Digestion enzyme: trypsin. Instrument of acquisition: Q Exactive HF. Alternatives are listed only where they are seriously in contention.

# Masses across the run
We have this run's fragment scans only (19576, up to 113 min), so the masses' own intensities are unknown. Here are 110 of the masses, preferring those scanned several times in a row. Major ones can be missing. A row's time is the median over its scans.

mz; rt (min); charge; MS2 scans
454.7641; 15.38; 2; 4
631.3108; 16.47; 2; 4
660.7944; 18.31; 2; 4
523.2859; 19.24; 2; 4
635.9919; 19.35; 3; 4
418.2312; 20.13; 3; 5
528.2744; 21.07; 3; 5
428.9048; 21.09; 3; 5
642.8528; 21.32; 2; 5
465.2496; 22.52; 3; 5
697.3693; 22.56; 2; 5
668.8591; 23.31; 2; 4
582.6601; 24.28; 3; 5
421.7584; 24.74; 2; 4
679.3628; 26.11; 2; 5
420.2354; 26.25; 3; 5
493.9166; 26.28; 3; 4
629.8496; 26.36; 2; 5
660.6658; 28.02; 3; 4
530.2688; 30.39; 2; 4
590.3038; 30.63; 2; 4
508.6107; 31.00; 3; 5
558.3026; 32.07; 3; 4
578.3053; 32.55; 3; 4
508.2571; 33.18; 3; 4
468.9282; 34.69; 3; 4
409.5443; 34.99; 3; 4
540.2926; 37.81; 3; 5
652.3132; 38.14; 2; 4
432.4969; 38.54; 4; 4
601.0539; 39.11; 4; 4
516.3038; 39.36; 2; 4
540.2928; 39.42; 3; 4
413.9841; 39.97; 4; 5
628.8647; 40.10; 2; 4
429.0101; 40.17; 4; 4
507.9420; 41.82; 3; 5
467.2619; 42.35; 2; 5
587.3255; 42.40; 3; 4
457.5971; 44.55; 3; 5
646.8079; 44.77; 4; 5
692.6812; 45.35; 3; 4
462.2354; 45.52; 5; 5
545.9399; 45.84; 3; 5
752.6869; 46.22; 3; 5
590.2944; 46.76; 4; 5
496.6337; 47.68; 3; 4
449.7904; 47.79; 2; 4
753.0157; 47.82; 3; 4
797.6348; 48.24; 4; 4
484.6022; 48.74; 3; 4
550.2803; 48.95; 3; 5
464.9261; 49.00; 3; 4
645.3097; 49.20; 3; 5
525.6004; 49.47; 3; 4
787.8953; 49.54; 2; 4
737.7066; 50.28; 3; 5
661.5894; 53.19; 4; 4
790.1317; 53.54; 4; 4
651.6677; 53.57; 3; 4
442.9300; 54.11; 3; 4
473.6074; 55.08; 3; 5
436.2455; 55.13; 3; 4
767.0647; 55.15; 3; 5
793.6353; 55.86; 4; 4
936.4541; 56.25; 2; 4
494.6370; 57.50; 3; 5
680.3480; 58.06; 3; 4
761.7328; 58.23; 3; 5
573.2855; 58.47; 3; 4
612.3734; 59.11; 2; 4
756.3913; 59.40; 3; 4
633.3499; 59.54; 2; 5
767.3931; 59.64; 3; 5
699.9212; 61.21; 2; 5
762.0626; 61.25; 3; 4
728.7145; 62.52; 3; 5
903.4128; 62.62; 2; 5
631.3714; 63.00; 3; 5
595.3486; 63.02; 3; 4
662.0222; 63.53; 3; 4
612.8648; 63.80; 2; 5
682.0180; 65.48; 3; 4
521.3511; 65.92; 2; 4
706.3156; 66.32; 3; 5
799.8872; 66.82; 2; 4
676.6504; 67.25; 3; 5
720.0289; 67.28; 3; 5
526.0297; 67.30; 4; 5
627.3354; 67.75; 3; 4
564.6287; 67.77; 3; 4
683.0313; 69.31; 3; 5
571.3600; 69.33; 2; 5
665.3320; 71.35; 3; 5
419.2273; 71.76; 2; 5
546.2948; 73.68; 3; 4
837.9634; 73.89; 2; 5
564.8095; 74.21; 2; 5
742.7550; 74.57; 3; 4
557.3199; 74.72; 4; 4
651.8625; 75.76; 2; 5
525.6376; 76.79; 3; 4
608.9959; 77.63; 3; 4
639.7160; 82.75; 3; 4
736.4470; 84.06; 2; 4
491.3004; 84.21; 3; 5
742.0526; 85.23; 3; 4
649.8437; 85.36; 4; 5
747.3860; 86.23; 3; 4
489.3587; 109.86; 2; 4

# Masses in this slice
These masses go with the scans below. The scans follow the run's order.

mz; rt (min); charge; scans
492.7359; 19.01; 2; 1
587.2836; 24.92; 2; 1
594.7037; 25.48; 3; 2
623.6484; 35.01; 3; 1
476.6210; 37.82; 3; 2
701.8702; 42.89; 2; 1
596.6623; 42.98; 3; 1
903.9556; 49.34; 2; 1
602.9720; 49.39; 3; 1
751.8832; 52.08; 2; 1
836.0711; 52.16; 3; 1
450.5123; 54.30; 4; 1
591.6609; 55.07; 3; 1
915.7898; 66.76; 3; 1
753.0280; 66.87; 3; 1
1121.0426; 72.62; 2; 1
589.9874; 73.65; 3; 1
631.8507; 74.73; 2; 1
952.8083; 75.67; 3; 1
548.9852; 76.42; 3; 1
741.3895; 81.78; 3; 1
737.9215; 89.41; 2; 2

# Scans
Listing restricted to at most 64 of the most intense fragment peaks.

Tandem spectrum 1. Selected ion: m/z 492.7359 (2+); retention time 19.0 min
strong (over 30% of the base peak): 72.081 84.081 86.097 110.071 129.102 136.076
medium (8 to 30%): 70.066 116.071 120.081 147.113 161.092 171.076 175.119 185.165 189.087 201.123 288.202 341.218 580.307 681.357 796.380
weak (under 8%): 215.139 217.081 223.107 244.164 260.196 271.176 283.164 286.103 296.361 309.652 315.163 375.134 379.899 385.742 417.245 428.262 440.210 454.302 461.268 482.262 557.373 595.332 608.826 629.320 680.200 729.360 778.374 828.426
Candidates, best first:
#1 STDTYELR: 99%
Assignments:
86.097 imm(L/I)
136.076 imm(Y)
161.092 a2
171.076 b2-H2O
175.119 y1
189.087 b2
271.176 y2-NH3
286.103 b3-H2O
288.202 y2
417.245 y3
440.210 y7-H2O(2+)
580.307 y4
681.357 y5
778.374 y6-H2O
796.380 y6

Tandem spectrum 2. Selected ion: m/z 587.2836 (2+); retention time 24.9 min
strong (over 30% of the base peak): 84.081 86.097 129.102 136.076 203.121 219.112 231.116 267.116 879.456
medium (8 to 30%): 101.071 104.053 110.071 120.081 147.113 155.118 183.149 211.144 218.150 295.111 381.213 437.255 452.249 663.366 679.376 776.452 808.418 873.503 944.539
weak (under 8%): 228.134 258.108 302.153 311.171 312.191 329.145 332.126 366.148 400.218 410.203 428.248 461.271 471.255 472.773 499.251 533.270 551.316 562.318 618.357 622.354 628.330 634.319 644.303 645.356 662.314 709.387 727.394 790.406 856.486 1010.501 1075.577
Candidates, best first:
#1 YMAEGAVAYAK: 99%
Assignments:
84.081 imm(K-NH3)
104.053 imm(M)
129.102 y1-H2O
136.076 imm(Y)
147.113 y1
218.150 y2
228.134 internal GAV
258.108 internal AEG
267.116 a2
295.111 b2
329.145 internal AEGA
332.126 internal MAE
366.148 b3
381.213 y3
452.249 y4
551.316 y5
622.354 y6
679.376 y7
790.406 y8-H2O
808.418 y8
879.456 y9
1010.501 y10

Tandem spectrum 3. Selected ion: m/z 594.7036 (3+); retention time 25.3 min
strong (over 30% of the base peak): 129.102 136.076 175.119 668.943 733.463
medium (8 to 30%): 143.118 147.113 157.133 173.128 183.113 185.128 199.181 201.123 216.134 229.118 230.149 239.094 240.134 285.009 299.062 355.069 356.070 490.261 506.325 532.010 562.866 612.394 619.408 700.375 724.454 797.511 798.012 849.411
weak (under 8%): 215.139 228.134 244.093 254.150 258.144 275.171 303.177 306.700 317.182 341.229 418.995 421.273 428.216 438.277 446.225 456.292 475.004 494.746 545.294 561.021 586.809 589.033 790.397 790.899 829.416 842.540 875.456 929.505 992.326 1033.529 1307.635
Candidates, best first: no reliable match

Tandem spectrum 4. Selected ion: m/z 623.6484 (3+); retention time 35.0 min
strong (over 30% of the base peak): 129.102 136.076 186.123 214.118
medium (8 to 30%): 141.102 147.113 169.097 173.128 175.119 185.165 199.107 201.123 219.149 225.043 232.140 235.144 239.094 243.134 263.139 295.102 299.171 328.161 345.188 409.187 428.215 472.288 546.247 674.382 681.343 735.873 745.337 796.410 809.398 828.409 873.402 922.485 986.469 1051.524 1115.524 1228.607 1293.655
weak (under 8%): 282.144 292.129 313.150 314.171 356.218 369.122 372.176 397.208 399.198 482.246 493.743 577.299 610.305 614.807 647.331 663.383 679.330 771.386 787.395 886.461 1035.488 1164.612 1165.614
Candidates, best first:
#1 NVNALEIELQAQHSM(ox)R: 99%
Assignments:
175.119 y1
186.123 a2
214.118 b2
299.171 internal NAL
314.171 internal ALE
328.161 b3
345.188 y3-CH4SO
356.218 internal LEI
372.176 internal EIE
399.198 b4
409.187 y3
428.215 internal NALE
482.246 y4-CH4SO
493.743 y8(2+)
546.247 y4
610.305 y5-CH4SO
614.807 y10(2+)
647.331 y11-CH4SO(2+)
679.330 y11(2+)
681.343 y6-CH4SO
735.873 y12(2+)
745.337 y6
771.386 y13(2+)
796.410 y14-CH4SO(2+)
809.398 y7-CH4SO
828.409 y14(2+)
873.402 y7
922.485 y8-CH4SO
1051.524 y9-CH4SO
1115.524 y9
1164.612 y10-CH4SO
1165.614 y10-CH4SO iso1
1228.607 y10
1293.655 y11-CH4SO

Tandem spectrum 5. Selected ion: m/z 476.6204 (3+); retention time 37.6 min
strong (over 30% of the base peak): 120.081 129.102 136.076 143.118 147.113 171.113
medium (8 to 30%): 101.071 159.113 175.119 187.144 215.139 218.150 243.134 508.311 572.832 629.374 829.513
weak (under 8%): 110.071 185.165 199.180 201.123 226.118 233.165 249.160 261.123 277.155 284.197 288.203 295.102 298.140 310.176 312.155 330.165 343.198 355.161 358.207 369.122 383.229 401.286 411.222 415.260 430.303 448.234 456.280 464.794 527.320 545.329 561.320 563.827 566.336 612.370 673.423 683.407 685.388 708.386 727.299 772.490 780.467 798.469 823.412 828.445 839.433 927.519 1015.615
Candidates, best first:
#1 AVLESVGVKDVLAK: 99%
Assignments:
129.102 y1-H2O
143.118 a2
147.113 y1
171.113 b2
201.123 y2-NH3
215.139 internal LE-CO
218.150 y2
243.134 internal LE
284.197 b3
312.155 internal LES-H2O
330.165 internal LES
343.198 internal VKD
415.260 y8(2+)
430.303 y4
456.280 y9-NH3(2+)
464.794 y9(2+)
508.311 y10(2+)
527.320 y5-H2O
545.329 y5
563.827 y11-H2O(2+)
572.832 y11(2+)
629.374 y12(2+)
673.423 y6
772.490 y7
829.513 y8
1015.615 y10

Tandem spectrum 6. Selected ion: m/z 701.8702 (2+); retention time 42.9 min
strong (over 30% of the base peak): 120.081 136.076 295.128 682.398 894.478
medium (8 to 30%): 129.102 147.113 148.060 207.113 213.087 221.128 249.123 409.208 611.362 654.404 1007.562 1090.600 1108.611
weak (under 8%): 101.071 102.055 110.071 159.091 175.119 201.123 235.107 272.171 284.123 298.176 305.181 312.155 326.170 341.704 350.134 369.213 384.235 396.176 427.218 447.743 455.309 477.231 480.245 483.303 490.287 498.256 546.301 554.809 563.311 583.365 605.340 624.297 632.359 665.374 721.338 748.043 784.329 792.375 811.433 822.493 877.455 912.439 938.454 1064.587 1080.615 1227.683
Candidates, best first:
#1 IRNVQAPDITFE: 99%
Assignments:
101.071 imm(Q)
102.055 imm(E)
120.081 imm(F)
148.060 y1
213.087 internal PD
221.128 internal TF-CO
249.123 internal TF
284.123 internal APD
295.128 y2
326.170 internal PDI
341.704 b6(2+)
384.235 b3
396.176 y3
427.218 internal PDIT
447.743 b8(2+)
455.309 a4
477.231 internal DITF
483.303 b4
554.809 b10(2+)
583.365 a5
611.362 b5
654.404 a6
665.374 b6-NH3
682.398 b6
721.338 y6
792.375 y7
877.455 b8-NH3
894.478 b8
1007.562 b9
1080.615 a10
1090.600 b10-H2O
1108.611 b10

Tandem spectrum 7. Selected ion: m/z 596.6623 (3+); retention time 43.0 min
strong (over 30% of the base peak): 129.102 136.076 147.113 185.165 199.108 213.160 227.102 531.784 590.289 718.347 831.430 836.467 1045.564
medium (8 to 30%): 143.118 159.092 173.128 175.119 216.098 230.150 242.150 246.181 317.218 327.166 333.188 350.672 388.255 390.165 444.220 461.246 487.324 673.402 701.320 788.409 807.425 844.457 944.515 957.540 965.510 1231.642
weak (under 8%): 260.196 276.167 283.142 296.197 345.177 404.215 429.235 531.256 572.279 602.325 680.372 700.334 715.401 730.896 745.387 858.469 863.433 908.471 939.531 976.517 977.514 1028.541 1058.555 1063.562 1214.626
Candidates, best first:
#1 VLDTKWTLLQEQGTR: 99%
Assignments:
159.092 imm(W)
175.119 y1
185.165 a2
213.160 b2
230.150 internal TK
242.150 internal LQ
276.167 y2
327.166 internal DTK-H2O
333.188 y3
345.177 internal DTK
350.672 y6-H2O(2+)
429.235 b4
444.220 y4-NH3
461.246 y4
531.256 internal DTKW
572.279 y5-H2O
590.289 y5
680.372 y11(2+)
700.334 y6-H2O
701.320 y6-NH3
718.347 y6
730.896 y12(2+)
788.409 y13(2+)
807.425 b14(2+)
831.430 y7
844.457 b7
939.531 b8-H2O
944.515 y8
957.540 b8
1028.541 y9-NH3
1045.564 y9
1214.626 y10-NH3
1231.642 y10

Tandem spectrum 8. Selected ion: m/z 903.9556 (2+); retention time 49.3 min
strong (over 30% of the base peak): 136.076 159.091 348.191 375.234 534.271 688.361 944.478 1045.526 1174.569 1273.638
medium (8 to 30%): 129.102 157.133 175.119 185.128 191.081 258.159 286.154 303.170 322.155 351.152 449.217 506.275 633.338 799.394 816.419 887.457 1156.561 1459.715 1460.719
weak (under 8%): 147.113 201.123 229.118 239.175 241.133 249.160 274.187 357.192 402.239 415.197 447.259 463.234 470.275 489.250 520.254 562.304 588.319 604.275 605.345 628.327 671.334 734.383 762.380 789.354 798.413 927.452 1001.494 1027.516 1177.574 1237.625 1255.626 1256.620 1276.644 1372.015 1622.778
Candidates, best first:
#1 ALYWVETGAQPTDTVR: 99%
Assignments:
136.076 imm(Y)
157.133 a2
159.091 imm(W)
175.119 y1
185.128 b2
201.123 internal TV
229.118 internal VE
258.159 internal WV-CO
274.187 y2
286.154 internal WV
348.191 b3
375.234 y3
415.197 internal WVE
449.217 internal YWV
463.234 internal LYW
506.275 a4
534.271 b4
562.304 internal LYWV
605.345 a5
633.338 b5
671.334 y6-NH3
688.361 y6
734.383 a6
762.380 b6
798.413 y7-H2O
799.394 y7-NH3
816.419 y7
887.457 y8
927.452 y9-NH3
944.478 y9
1027.516 y10-H2O
1045.526 y10
1156.561 y11-H2O
1174.569 y11
1255.626 y12-H2O
1256.620 y12-NH3
1273.638 y12
1459.715 y13
1460.719 y13 iso1
1622.778 y14

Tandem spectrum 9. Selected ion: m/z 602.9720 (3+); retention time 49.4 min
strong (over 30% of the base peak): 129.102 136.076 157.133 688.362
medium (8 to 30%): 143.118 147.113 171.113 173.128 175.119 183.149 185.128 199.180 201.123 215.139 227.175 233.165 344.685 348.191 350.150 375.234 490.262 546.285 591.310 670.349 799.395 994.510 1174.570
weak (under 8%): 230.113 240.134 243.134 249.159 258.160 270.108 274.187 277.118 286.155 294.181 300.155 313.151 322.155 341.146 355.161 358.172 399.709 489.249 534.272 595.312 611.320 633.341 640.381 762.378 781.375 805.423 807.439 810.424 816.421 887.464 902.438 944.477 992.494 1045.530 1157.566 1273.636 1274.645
Same neutral mass as scan 8, at another charge and at about the same time. The peaks in common include scan 8's y3, y6, y7, y8, y9, y10, y11 and y12.
Candidates, best first:
#1 ALYWVETGAQPTDTVR: 99%
Assignments:
136.076 imm(Y)
157.133 a2
173.128 internal TV-CO
175.119 y1
185.128 b2
201.123 internal TV
230.113 internal TGA
258.160 internal WV-CO
274.187 y2
286.155 internal WV
322.155 internal YW-CO
344.685 y6(2+)
348.191 b3
350.150 internal YW
358.172 internal TGAQ
375.234 y3
399.709 y7-H2O(2+)
490.262 y4
534.272 b4
591.310 y5
633.341 b5
670.349 y6-H2O
688.362 y6
762.378 b6
799.395 y7-NH3
816.421 y7
887.464 y8
902.438 b8-H2O
944.477 y9
1045.530 y10
1174.570 y11
1273.636 y12
1274.645 y12 iso1

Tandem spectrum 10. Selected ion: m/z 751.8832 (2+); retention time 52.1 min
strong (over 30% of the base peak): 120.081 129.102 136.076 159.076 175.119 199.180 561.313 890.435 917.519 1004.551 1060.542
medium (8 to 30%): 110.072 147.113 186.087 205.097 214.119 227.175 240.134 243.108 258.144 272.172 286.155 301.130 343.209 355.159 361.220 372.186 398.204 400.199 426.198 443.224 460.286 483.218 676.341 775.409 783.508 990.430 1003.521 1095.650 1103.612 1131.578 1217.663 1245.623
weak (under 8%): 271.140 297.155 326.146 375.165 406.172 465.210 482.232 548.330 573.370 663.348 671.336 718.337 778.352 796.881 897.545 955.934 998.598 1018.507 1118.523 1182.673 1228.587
Candidates, best first:
#1 TGVNAGIDVDAFAPR: 99%
Assignments:
120.081 imm(F)
159.076 b2
175.119 y1
186.087 internal NA
214.119 internal VN
240.134 b3-H2O
243.108 internal NAG
258.144 b3
271.140 internal GVN
272.172 y2
343.209 y3
355.159 b4-NH3
372.186 b4
426.198 b5-NH3
443.224 b5
482.232 b6-H2O
483.218 b6-NH3
561.313 y5
676.341 y6
775.409 y7
890.435 y8
1003.521 y9
1060.542 y10
1131.578 y11
1228.587 y12-NH3
1245.623 y12

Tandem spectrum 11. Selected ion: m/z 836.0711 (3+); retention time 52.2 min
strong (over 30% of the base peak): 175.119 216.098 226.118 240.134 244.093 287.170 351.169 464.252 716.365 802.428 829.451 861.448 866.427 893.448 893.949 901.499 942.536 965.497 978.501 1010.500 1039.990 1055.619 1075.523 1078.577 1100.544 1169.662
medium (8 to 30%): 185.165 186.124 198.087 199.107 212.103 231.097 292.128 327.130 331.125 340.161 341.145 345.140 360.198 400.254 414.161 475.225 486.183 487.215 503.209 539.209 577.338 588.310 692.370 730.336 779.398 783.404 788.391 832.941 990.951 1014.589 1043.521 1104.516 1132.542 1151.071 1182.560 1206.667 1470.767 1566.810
Candidates, best first: unassigned

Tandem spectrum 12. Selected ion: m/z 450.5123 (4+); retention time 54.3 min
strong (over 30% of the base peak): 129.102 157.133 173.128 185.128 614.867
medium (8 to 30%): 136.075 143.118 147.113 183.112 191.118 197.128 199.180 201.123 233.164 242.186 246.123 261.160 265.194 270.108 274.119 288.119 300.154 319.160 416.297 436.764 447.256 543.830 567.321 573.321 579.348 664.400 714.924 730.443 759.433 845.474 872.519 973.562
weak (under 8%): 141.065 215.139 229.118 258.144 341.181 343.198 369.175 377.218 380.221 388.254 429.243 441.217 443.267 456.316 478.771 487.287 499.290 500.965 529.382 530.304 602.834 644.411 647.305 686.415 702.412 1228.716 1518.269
Candidates, best first:
#1 ALDATVAAIKDALVKGDK: 99%
Assignments:
129.102 y1-H2O
147.113 y1
157.133 a2
173.128 internal TV-CO
183.112 internal TV-H2O
185.128 b2
201.123 internal TV
229.118 internal LD
242.186 internal IK
270.108 internal DAT-H2O
288.119 internal DAT
300.154 b3
319.160 y3
343.198 internal ATVA
429.243 y4-H2O
443.267 y13(3+)
447.256 y4
478.771 y9-NH3(2+)
487.287 y9(2+)
543.830 y10(2+)
579.348 y11(2+)
614.867 y12(2+)
664.400 y13(2+)
714.924 y14(2+)
730.443 y7
845.474 y8
973.562 y9
1228.716 y12

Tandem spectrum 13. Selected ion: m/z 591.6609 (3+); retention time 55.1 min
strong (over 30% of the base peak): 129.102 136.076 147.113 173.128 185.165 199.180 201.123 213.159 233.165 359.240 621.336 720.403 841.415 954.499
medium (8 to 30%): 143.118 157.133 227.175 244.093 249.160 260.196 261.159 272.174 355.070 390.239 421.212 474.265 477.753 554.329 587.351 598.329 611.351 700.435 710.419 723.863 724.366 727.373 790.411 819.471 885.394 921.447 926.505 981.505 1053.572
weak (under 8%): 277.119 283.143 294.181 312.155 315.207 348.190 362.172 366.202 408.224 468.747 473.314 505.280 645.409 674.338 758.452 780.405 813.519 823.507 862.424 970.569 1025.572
Candidates, best first:
#1 ARQLEENLVVFDLAR: 99%
Assignments:
359.240 y3
362.172 internal VFD
421.212 b7(2+)
468.747 b8-H2O(2+)
474.265 y4
477.753 b8(2+)
598.329 b5
621.336 y5
720.403 y6
727.373 b6
819.471 y7
841.415 b7
926.505 a8
954.499 b8
1025.572 a9
1053.572 b9

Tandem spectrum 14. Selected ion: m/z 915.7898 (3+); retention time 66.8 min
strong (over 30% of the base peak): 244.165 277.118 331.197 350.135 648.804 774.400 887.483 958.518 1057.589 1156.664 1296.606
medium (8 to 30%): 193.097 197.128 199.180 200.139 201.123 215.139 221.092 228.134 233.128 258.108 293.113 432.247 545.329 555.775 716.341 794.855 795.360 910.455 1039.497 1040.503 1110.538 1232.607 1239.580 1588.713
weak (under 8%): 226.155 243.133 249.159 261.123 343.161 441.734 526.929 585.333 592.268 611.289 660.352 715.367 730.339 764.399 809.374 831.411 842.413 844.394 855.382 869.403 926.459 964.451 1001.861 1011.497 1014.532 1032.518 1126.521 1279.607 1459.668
Candidates, best first:
#1 LAFRQM(ox)FEAEGYEVVAINDLTSPK with an M+1 precursor: 99%
Assignments:
193.097 internal GY-CO
197.128 internal LT-H2O
200.139 internal IN-CO
215.139 internal LT
221.092 internal GY
226.155 y2-H2O
228.134 internal IN
244.165 y2
258.108 internal AEG
277.118 internal FE
293.113 internal YE
331.197 y3
343.161 internal IND
350.135 internal EGY
432.247 y4
545.329 y5
555.775 b9(2+)
611.289 b10-H2O(2+)
648.804 b11(2+)
660.352 y6
730.339 b12(2+)
774.400 y7
794.855 b13(2+)
795.360 b13(2+) iso1
844.394 b14(2+)
887.483 y8
910.455 b7
958.518 y9
1039.497 b8
1040.503 b8 iso1
1057.589 y10
1110.538 b9
1156.664 y11
1232.607 b11-CH4SO
1239.580 b10
1296.606 b11
1459.668 b12
1588.713 b13

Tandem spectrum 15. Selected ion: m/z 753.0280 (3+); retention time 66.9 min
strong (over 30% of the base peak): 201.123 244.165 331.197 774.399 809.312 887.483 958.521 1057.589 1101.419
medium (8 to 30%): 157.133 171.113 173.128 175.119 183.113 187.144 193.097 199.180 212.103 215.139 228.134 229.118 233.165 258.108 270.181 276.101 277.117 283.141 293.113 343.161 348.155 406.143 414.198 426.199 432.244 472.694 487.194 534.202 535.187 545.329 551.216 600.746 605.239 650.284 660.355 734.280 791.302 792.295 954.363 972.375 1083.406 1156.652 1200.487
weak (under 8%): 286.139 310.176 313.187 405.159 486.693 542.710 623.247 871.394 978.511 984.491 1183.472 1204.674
Candidates, best first:
#1 QM(ox)FEAEGYEVVAINDLTSPK: 99%
Assignments:
171.113 internal VA
187.144 internal LT-CO
201.123 internal EV-CO
212.103 b2-CH4SO
215.139 internal LT
228.134 internal IN
229.118 internal EV
244.165 y2
258.108 internal AEG
270.181 internal VVA
276.101 b2
277.117 internal FE
286.139 internal TSP
293.113 internal YE
313.187 y3-H2O
331.197 y3
343.161 internal IND
348.155 internal FEA
405.159 b3-H2O
406.143 b3-NH3
414.198 internal AIND
432.244 y4
534.202 b4-H2O
535.187 b4-NH3
545.329 y5
605.239 b5-H2O
623.247 b5
660.355 y6
734.280 b6-H2O
774.399 y7
791.302 b7-H2O
809.312 b7
887.483 y8
954.363 b8-H2O
958.521 y9
972.375 b8
1057.589 y10
1083.406 b9-H2O
1101.419 b9
1156.652 y11
1200.487 b10

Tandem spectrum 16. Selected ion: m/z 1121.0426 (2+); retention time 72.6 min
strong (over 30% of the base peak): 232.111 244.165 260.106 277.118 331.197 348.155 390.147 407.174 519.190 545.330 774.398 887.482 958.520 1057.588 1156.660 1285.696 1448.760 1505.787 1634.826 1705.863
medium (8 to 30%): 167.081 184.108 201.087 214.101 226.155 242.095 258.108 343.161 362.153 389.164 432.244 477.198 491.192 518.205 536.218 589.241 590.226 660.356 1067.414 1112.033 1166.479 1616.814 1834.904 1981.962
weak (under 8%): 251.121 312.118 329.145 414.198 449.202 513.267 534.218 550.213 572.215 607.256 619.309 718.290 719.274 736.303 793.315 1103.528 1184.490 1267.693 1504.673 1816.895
Against scan 15, this peptide measures about 15.99 Da lighter. Shared peaks include that scan's y4, y5, y6, y7, y8, y9, y10 and y11. Moved by the same mass: that scan's b2 to 260.106, b5 to 607.256, b7 to 793.315, b10 to 1184.490.
Candidates, best first:
#1 QMFEAEGYEVVAINDLTSPK: 99%
Assignments:
201.087 internal EA
226.155 y2-H2O
232.111 a2
242.095 b2-H2O
244.165 y2
258.108 internal AEG
260.106 b2
277.118 internal FE
331.197 y3
343.161 internal IND
348.155 internal FEA
389.164 b3-H2O
390.147 b3-NH3
407.174 b3
414.198 internal AIND
432.244 y4
449.202 internal GYEV
477.198 internal FEAE
518.205 b4-H2O
519.190 b4-NH3
536.218 b4
545.330 y5
589.241 b5-H2O
590.226 b5-NH3
607.256 b5
660.356 y6
718.290 b6-H2O
719.274 b6-NH3
736.303 b6
774.398 y7
793.315 b7
887.482 y8
958.520 y9
1057.588 y10
1067.414 b9-H2O
1112.033 prec-H2O(2+)
1156.660 y11
1166.479 b10-H2O
1184.490 b10
1267.693 y12-H2O
1285.696 y12
1448.760 y13
1505.787 y14
1616.814 y15-H2O
1634.826 y15
1705.863 y16
1816.895 y17-H2O
1834.904 y17
1981.962 y18

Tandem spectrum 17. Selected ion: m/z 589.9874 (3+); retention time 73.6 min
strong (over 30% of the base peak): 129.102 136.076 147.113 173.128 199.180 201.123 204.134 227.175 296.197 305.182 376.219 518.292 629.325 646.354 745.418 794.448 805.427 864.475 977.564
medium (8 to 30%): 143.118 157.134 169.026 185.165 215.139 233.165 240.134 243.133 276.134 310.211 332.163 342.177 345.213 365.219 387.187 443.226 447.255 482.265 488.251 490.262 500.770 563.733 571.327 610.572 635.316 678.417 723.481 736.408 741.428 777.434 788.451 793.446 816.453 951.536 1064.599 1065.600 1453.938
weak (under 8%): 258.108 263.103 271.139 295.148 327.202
Candidates, best first:
#1 LAM(ox)VGFLGFAVQAAATGK: 99%
Assignments:
129.102 y1-H2O
147.113 y1
157.134 a2
204.134 y2
271.139 internal QAA
276.134 internal GFA
305.182 y3
332.163 b3
342.177 internal QAAA
376.219 y4
447.255 y5
482.265 y10(2+)
488.251 b5
518.292 y6
571.327 b6-CH4SO
629.325 y7-NH3
635.316 b6
646.354 y7
741.428 b8-CH4SO
745.418 y8
777.434 a8
805.427 b8
816.453 y9

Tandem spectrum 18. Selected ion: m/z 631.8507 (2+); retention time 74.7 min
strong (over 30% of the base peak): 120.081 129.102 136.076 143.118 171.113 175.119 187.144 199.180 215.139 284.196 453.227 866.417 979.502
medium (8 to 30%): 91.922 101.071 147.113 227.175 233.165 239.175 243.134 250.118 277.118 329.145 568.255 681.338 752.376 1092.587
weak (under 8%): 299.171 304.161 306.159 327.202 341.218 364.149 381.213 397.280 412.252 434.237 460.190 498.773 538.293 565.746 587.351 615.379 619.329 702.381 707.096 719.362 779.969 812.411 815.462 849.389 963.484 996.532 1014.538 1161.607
Candidates, best first:
#1 AVLLNALDFMR: 99%
Assignments:
120.081 imm(F)
143.118 a2
171.113 b2
175.119 y1
199.180 internal LL-CO
227.175 internal LL
284.196 b3
299.171 internal LNA
306.159 y2
341.218 internal LLN
397.280 b4
412.252 internal LLNA
453.227 y3
568.255 y4
681.338 y5
752.376 y6
849.389 y7-NH3
866.417 y7
979.502 y8
1092.587 y9

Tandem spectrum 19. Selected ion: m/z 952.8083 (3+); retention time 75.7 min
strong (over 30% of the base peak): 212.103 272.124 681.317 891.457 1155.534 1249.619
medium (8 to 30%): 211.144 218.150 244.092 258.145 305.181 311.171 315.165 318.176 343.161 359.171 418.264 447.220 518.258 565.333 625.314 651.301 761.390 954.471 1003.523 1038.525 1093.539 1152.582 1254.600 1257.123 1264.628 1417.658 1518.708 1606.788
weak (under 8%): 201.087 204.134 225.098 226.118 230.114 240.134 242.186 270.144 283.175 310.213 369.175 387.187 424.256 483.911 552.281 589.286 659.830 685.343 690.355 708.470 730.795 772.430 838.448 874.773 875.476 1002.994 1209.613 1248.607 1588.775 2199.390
Candidates, best first:
#1 GVDAPGGVLEHALEFNPNFPIYAENGK with an M+1 precursor: 90%
Assignments:
201.087 internal AE
204.134 y2
211.144 internal PI
212.103 internal NP
226.118 internal APG
244.092 internal EN
272.124 b3
311.171 internal PGGV
315.165 a4
318.176 y3
343.161 b4
359.171 internal FNP
424.256 internal PGGVL
447.220 y4
518.258 y5
552.281 b12(2+)
625.314 y11(2+)
681.317 y6
891.457 y8
1038.525 y9
1093.539 y19-NH3(2+)
1248.607 y23-NH3(2+)
1249.619 y11
1257.123 y23(2+)
1588.775 b16-H2O
1606.788 b16

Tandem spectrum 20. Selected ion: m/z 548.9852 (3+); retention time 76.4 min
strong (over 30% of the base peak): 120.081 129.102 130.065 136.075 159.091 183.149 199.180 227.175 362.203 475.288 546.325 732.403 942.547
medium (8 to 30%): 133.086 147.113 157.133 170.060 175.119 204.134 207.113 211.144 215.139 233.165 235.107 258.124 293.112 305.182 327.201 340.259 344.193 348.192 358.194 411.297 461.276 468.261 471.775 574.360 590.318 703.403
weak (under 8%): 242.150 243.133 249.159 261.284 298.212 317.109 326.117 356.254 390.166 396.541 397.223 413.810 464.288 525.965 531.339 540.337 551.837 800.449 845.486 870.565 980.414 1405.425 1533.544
Candidates, best first:
#1 IILAYEPIWAIGTGK: 99%
Assignments:
129.102 y1-H2O
136.075 imm(Y)
147.113 y1
159.091 imm(W)
183.149 internal PI-CO
199.180 a2
204.134 y2
207.113 internal AY-CO
211.144 internal PI
227.175 b2
235.107 internal AY
242.150 internal AIG
258.124 internal WA
293.112 internal YE
298.212 internal ILA
305.182 y3
340.259 b3
344.193 y4-H2O
348.192 internal LAY
358.194 y7-NH3(2+)
362.203 y4
390.166 internal YEP
397.223 internal PIW
411.297 b4
461.276 internal ILAY
468.261 internal PIWA
471.775 y9(2+)
475.288 y5
546.325 y6
574.360 b5
703.403 b6
732.403 y7
800.449 b7
845.486 y8
942.547 y9

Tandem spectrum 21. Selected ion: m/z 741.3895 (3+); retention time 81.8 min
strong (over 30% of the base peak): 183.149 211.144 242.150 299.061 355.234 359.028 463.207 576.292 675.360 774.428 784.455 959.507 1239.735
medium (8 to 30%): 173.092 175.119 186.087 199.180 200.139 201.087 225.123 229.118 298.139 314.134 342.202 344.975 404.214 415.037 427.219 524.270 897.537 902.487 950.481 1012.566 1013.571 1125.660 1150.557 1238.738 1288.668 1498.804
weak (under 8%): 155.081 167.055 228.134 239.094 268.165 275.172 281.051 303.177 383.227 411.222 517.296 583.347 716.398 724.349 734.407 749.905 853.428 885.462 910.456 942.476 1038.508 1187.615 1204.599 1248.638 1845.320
Candidates, best first:
#1 AEPLPDTPLTDLGQVVLC(cam)QR: 99%
Assignments:
173.092 a2
175.119 y1
201.087 b2
298.139 b3
303.177 y2
314.134 internal PDT
383.227 a4
411.222 b4
427.219 internal LPDT
463.207 y3
524.270 internal PLPDT
576.292 y4
675.360 y5
724.349 b7
749.905 y13(2+)
774.428 y6
885.462 y7-NH3
902.487 y7
942.476 y8-NH3
959.507 y8
1150.557 b11
1187.615 y10
1288.668 y11
1498.804 y13
Another precursor seems to contribute: IQLLDLPGIIEGAK, charge 2, m/z 740.44; its peaks: b2 242.150, y3 275.172, b3 355.234, y4 404.214, y5 517.296, b5 583.347, y8 784.455, y9 897.537, y10 1012.566, y12 1238.738

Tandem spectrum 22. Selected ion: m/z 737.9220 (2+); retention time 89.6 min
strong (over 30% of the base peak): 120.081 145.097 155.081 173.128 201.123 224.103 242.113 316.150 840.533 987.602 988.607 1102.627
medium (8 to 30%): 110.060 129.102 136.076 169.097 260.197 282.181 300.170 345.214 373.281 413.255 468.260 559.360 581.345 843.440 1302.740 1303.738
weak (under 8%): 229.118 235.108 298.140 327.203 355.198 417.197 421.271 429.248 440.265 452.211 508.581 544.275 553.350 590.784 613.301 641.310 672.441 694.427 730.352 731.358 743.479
Candidates, best first:
#1 ATSLDFPALWLLK: 99%
Assignments:
120.081 imm(F)
129.102 y1-H2O
145.097 a2
155.081 b2-H2O
169.097 internal PA
173.128 internal SL-CO
201.123 internal SL
229.118 internal LD
242.113 b3-H2O
260.197 y2
282.181 internal PAL
298.140 internal SLD-H2O
300.170 internal LW
316.150 internal SLD
355.198 b4-H2O
373.281 y3
413.255 internal LWL
417.197 internal TSLD
429.248 internal FPAL
468.260 internal PALW
559.360 y4
581.345 internal PALWL
672.441 y5
694.427 internal PALWLL
743.479 y6
840.533 y7
987.602 y8
988.607 y8 iso1
1102.627 y9
1302.740 y11
1303.738 y11 iso1

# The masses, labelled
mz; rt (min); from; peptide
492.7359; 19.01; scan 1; STDTYELR
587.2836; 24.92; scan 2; YMAEGAVAYAK
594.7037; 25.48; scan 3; unlabelled
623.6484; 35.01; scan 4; NVNALEIELQAQHSM(ox)R
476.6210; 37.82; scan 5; AVLESVGVKDVLAK
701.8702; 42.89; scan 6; IRNVQAPDITFE
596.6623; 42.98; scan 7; VLDTKWTLLQEQGTR
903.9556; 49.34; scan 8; ALYWVETGAQPTDTVR
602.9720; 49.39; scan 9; ALYWVETGAQPTDTVR
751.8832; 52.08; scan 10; TGVNAGIDVDAFAPR
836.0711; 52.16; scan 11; unlabelled
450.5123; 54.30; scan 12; ALDATVAAIKDALVKGDK
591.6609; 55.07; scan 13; ARQLEENLVVFDLAR
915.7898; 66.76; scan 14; LAFRQM(ox)FEAEGYEVVAINDLTSPK with an M+1 precursor
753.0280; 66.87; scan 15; QM(ox)FEAEGYEVVAINDLTSPK
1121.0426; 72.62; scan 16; QMFEAEGYEVVAINDLTSPK
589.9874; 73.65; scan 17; LAM(ox)VGFLGFAVQAAATGK
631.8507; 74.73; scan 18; AVLLNALDFMR
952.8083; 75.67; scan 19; GVDAPGGVLEHALEFNPNFPIYAENGK with an M+1 precursor
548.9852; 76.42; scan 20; IILAYEPIWAIGTGK
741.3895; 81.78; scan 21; AEPLPDTPLTDLGQVVLC(cam)QR
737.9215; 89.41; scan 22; ATSLDFPALWLLK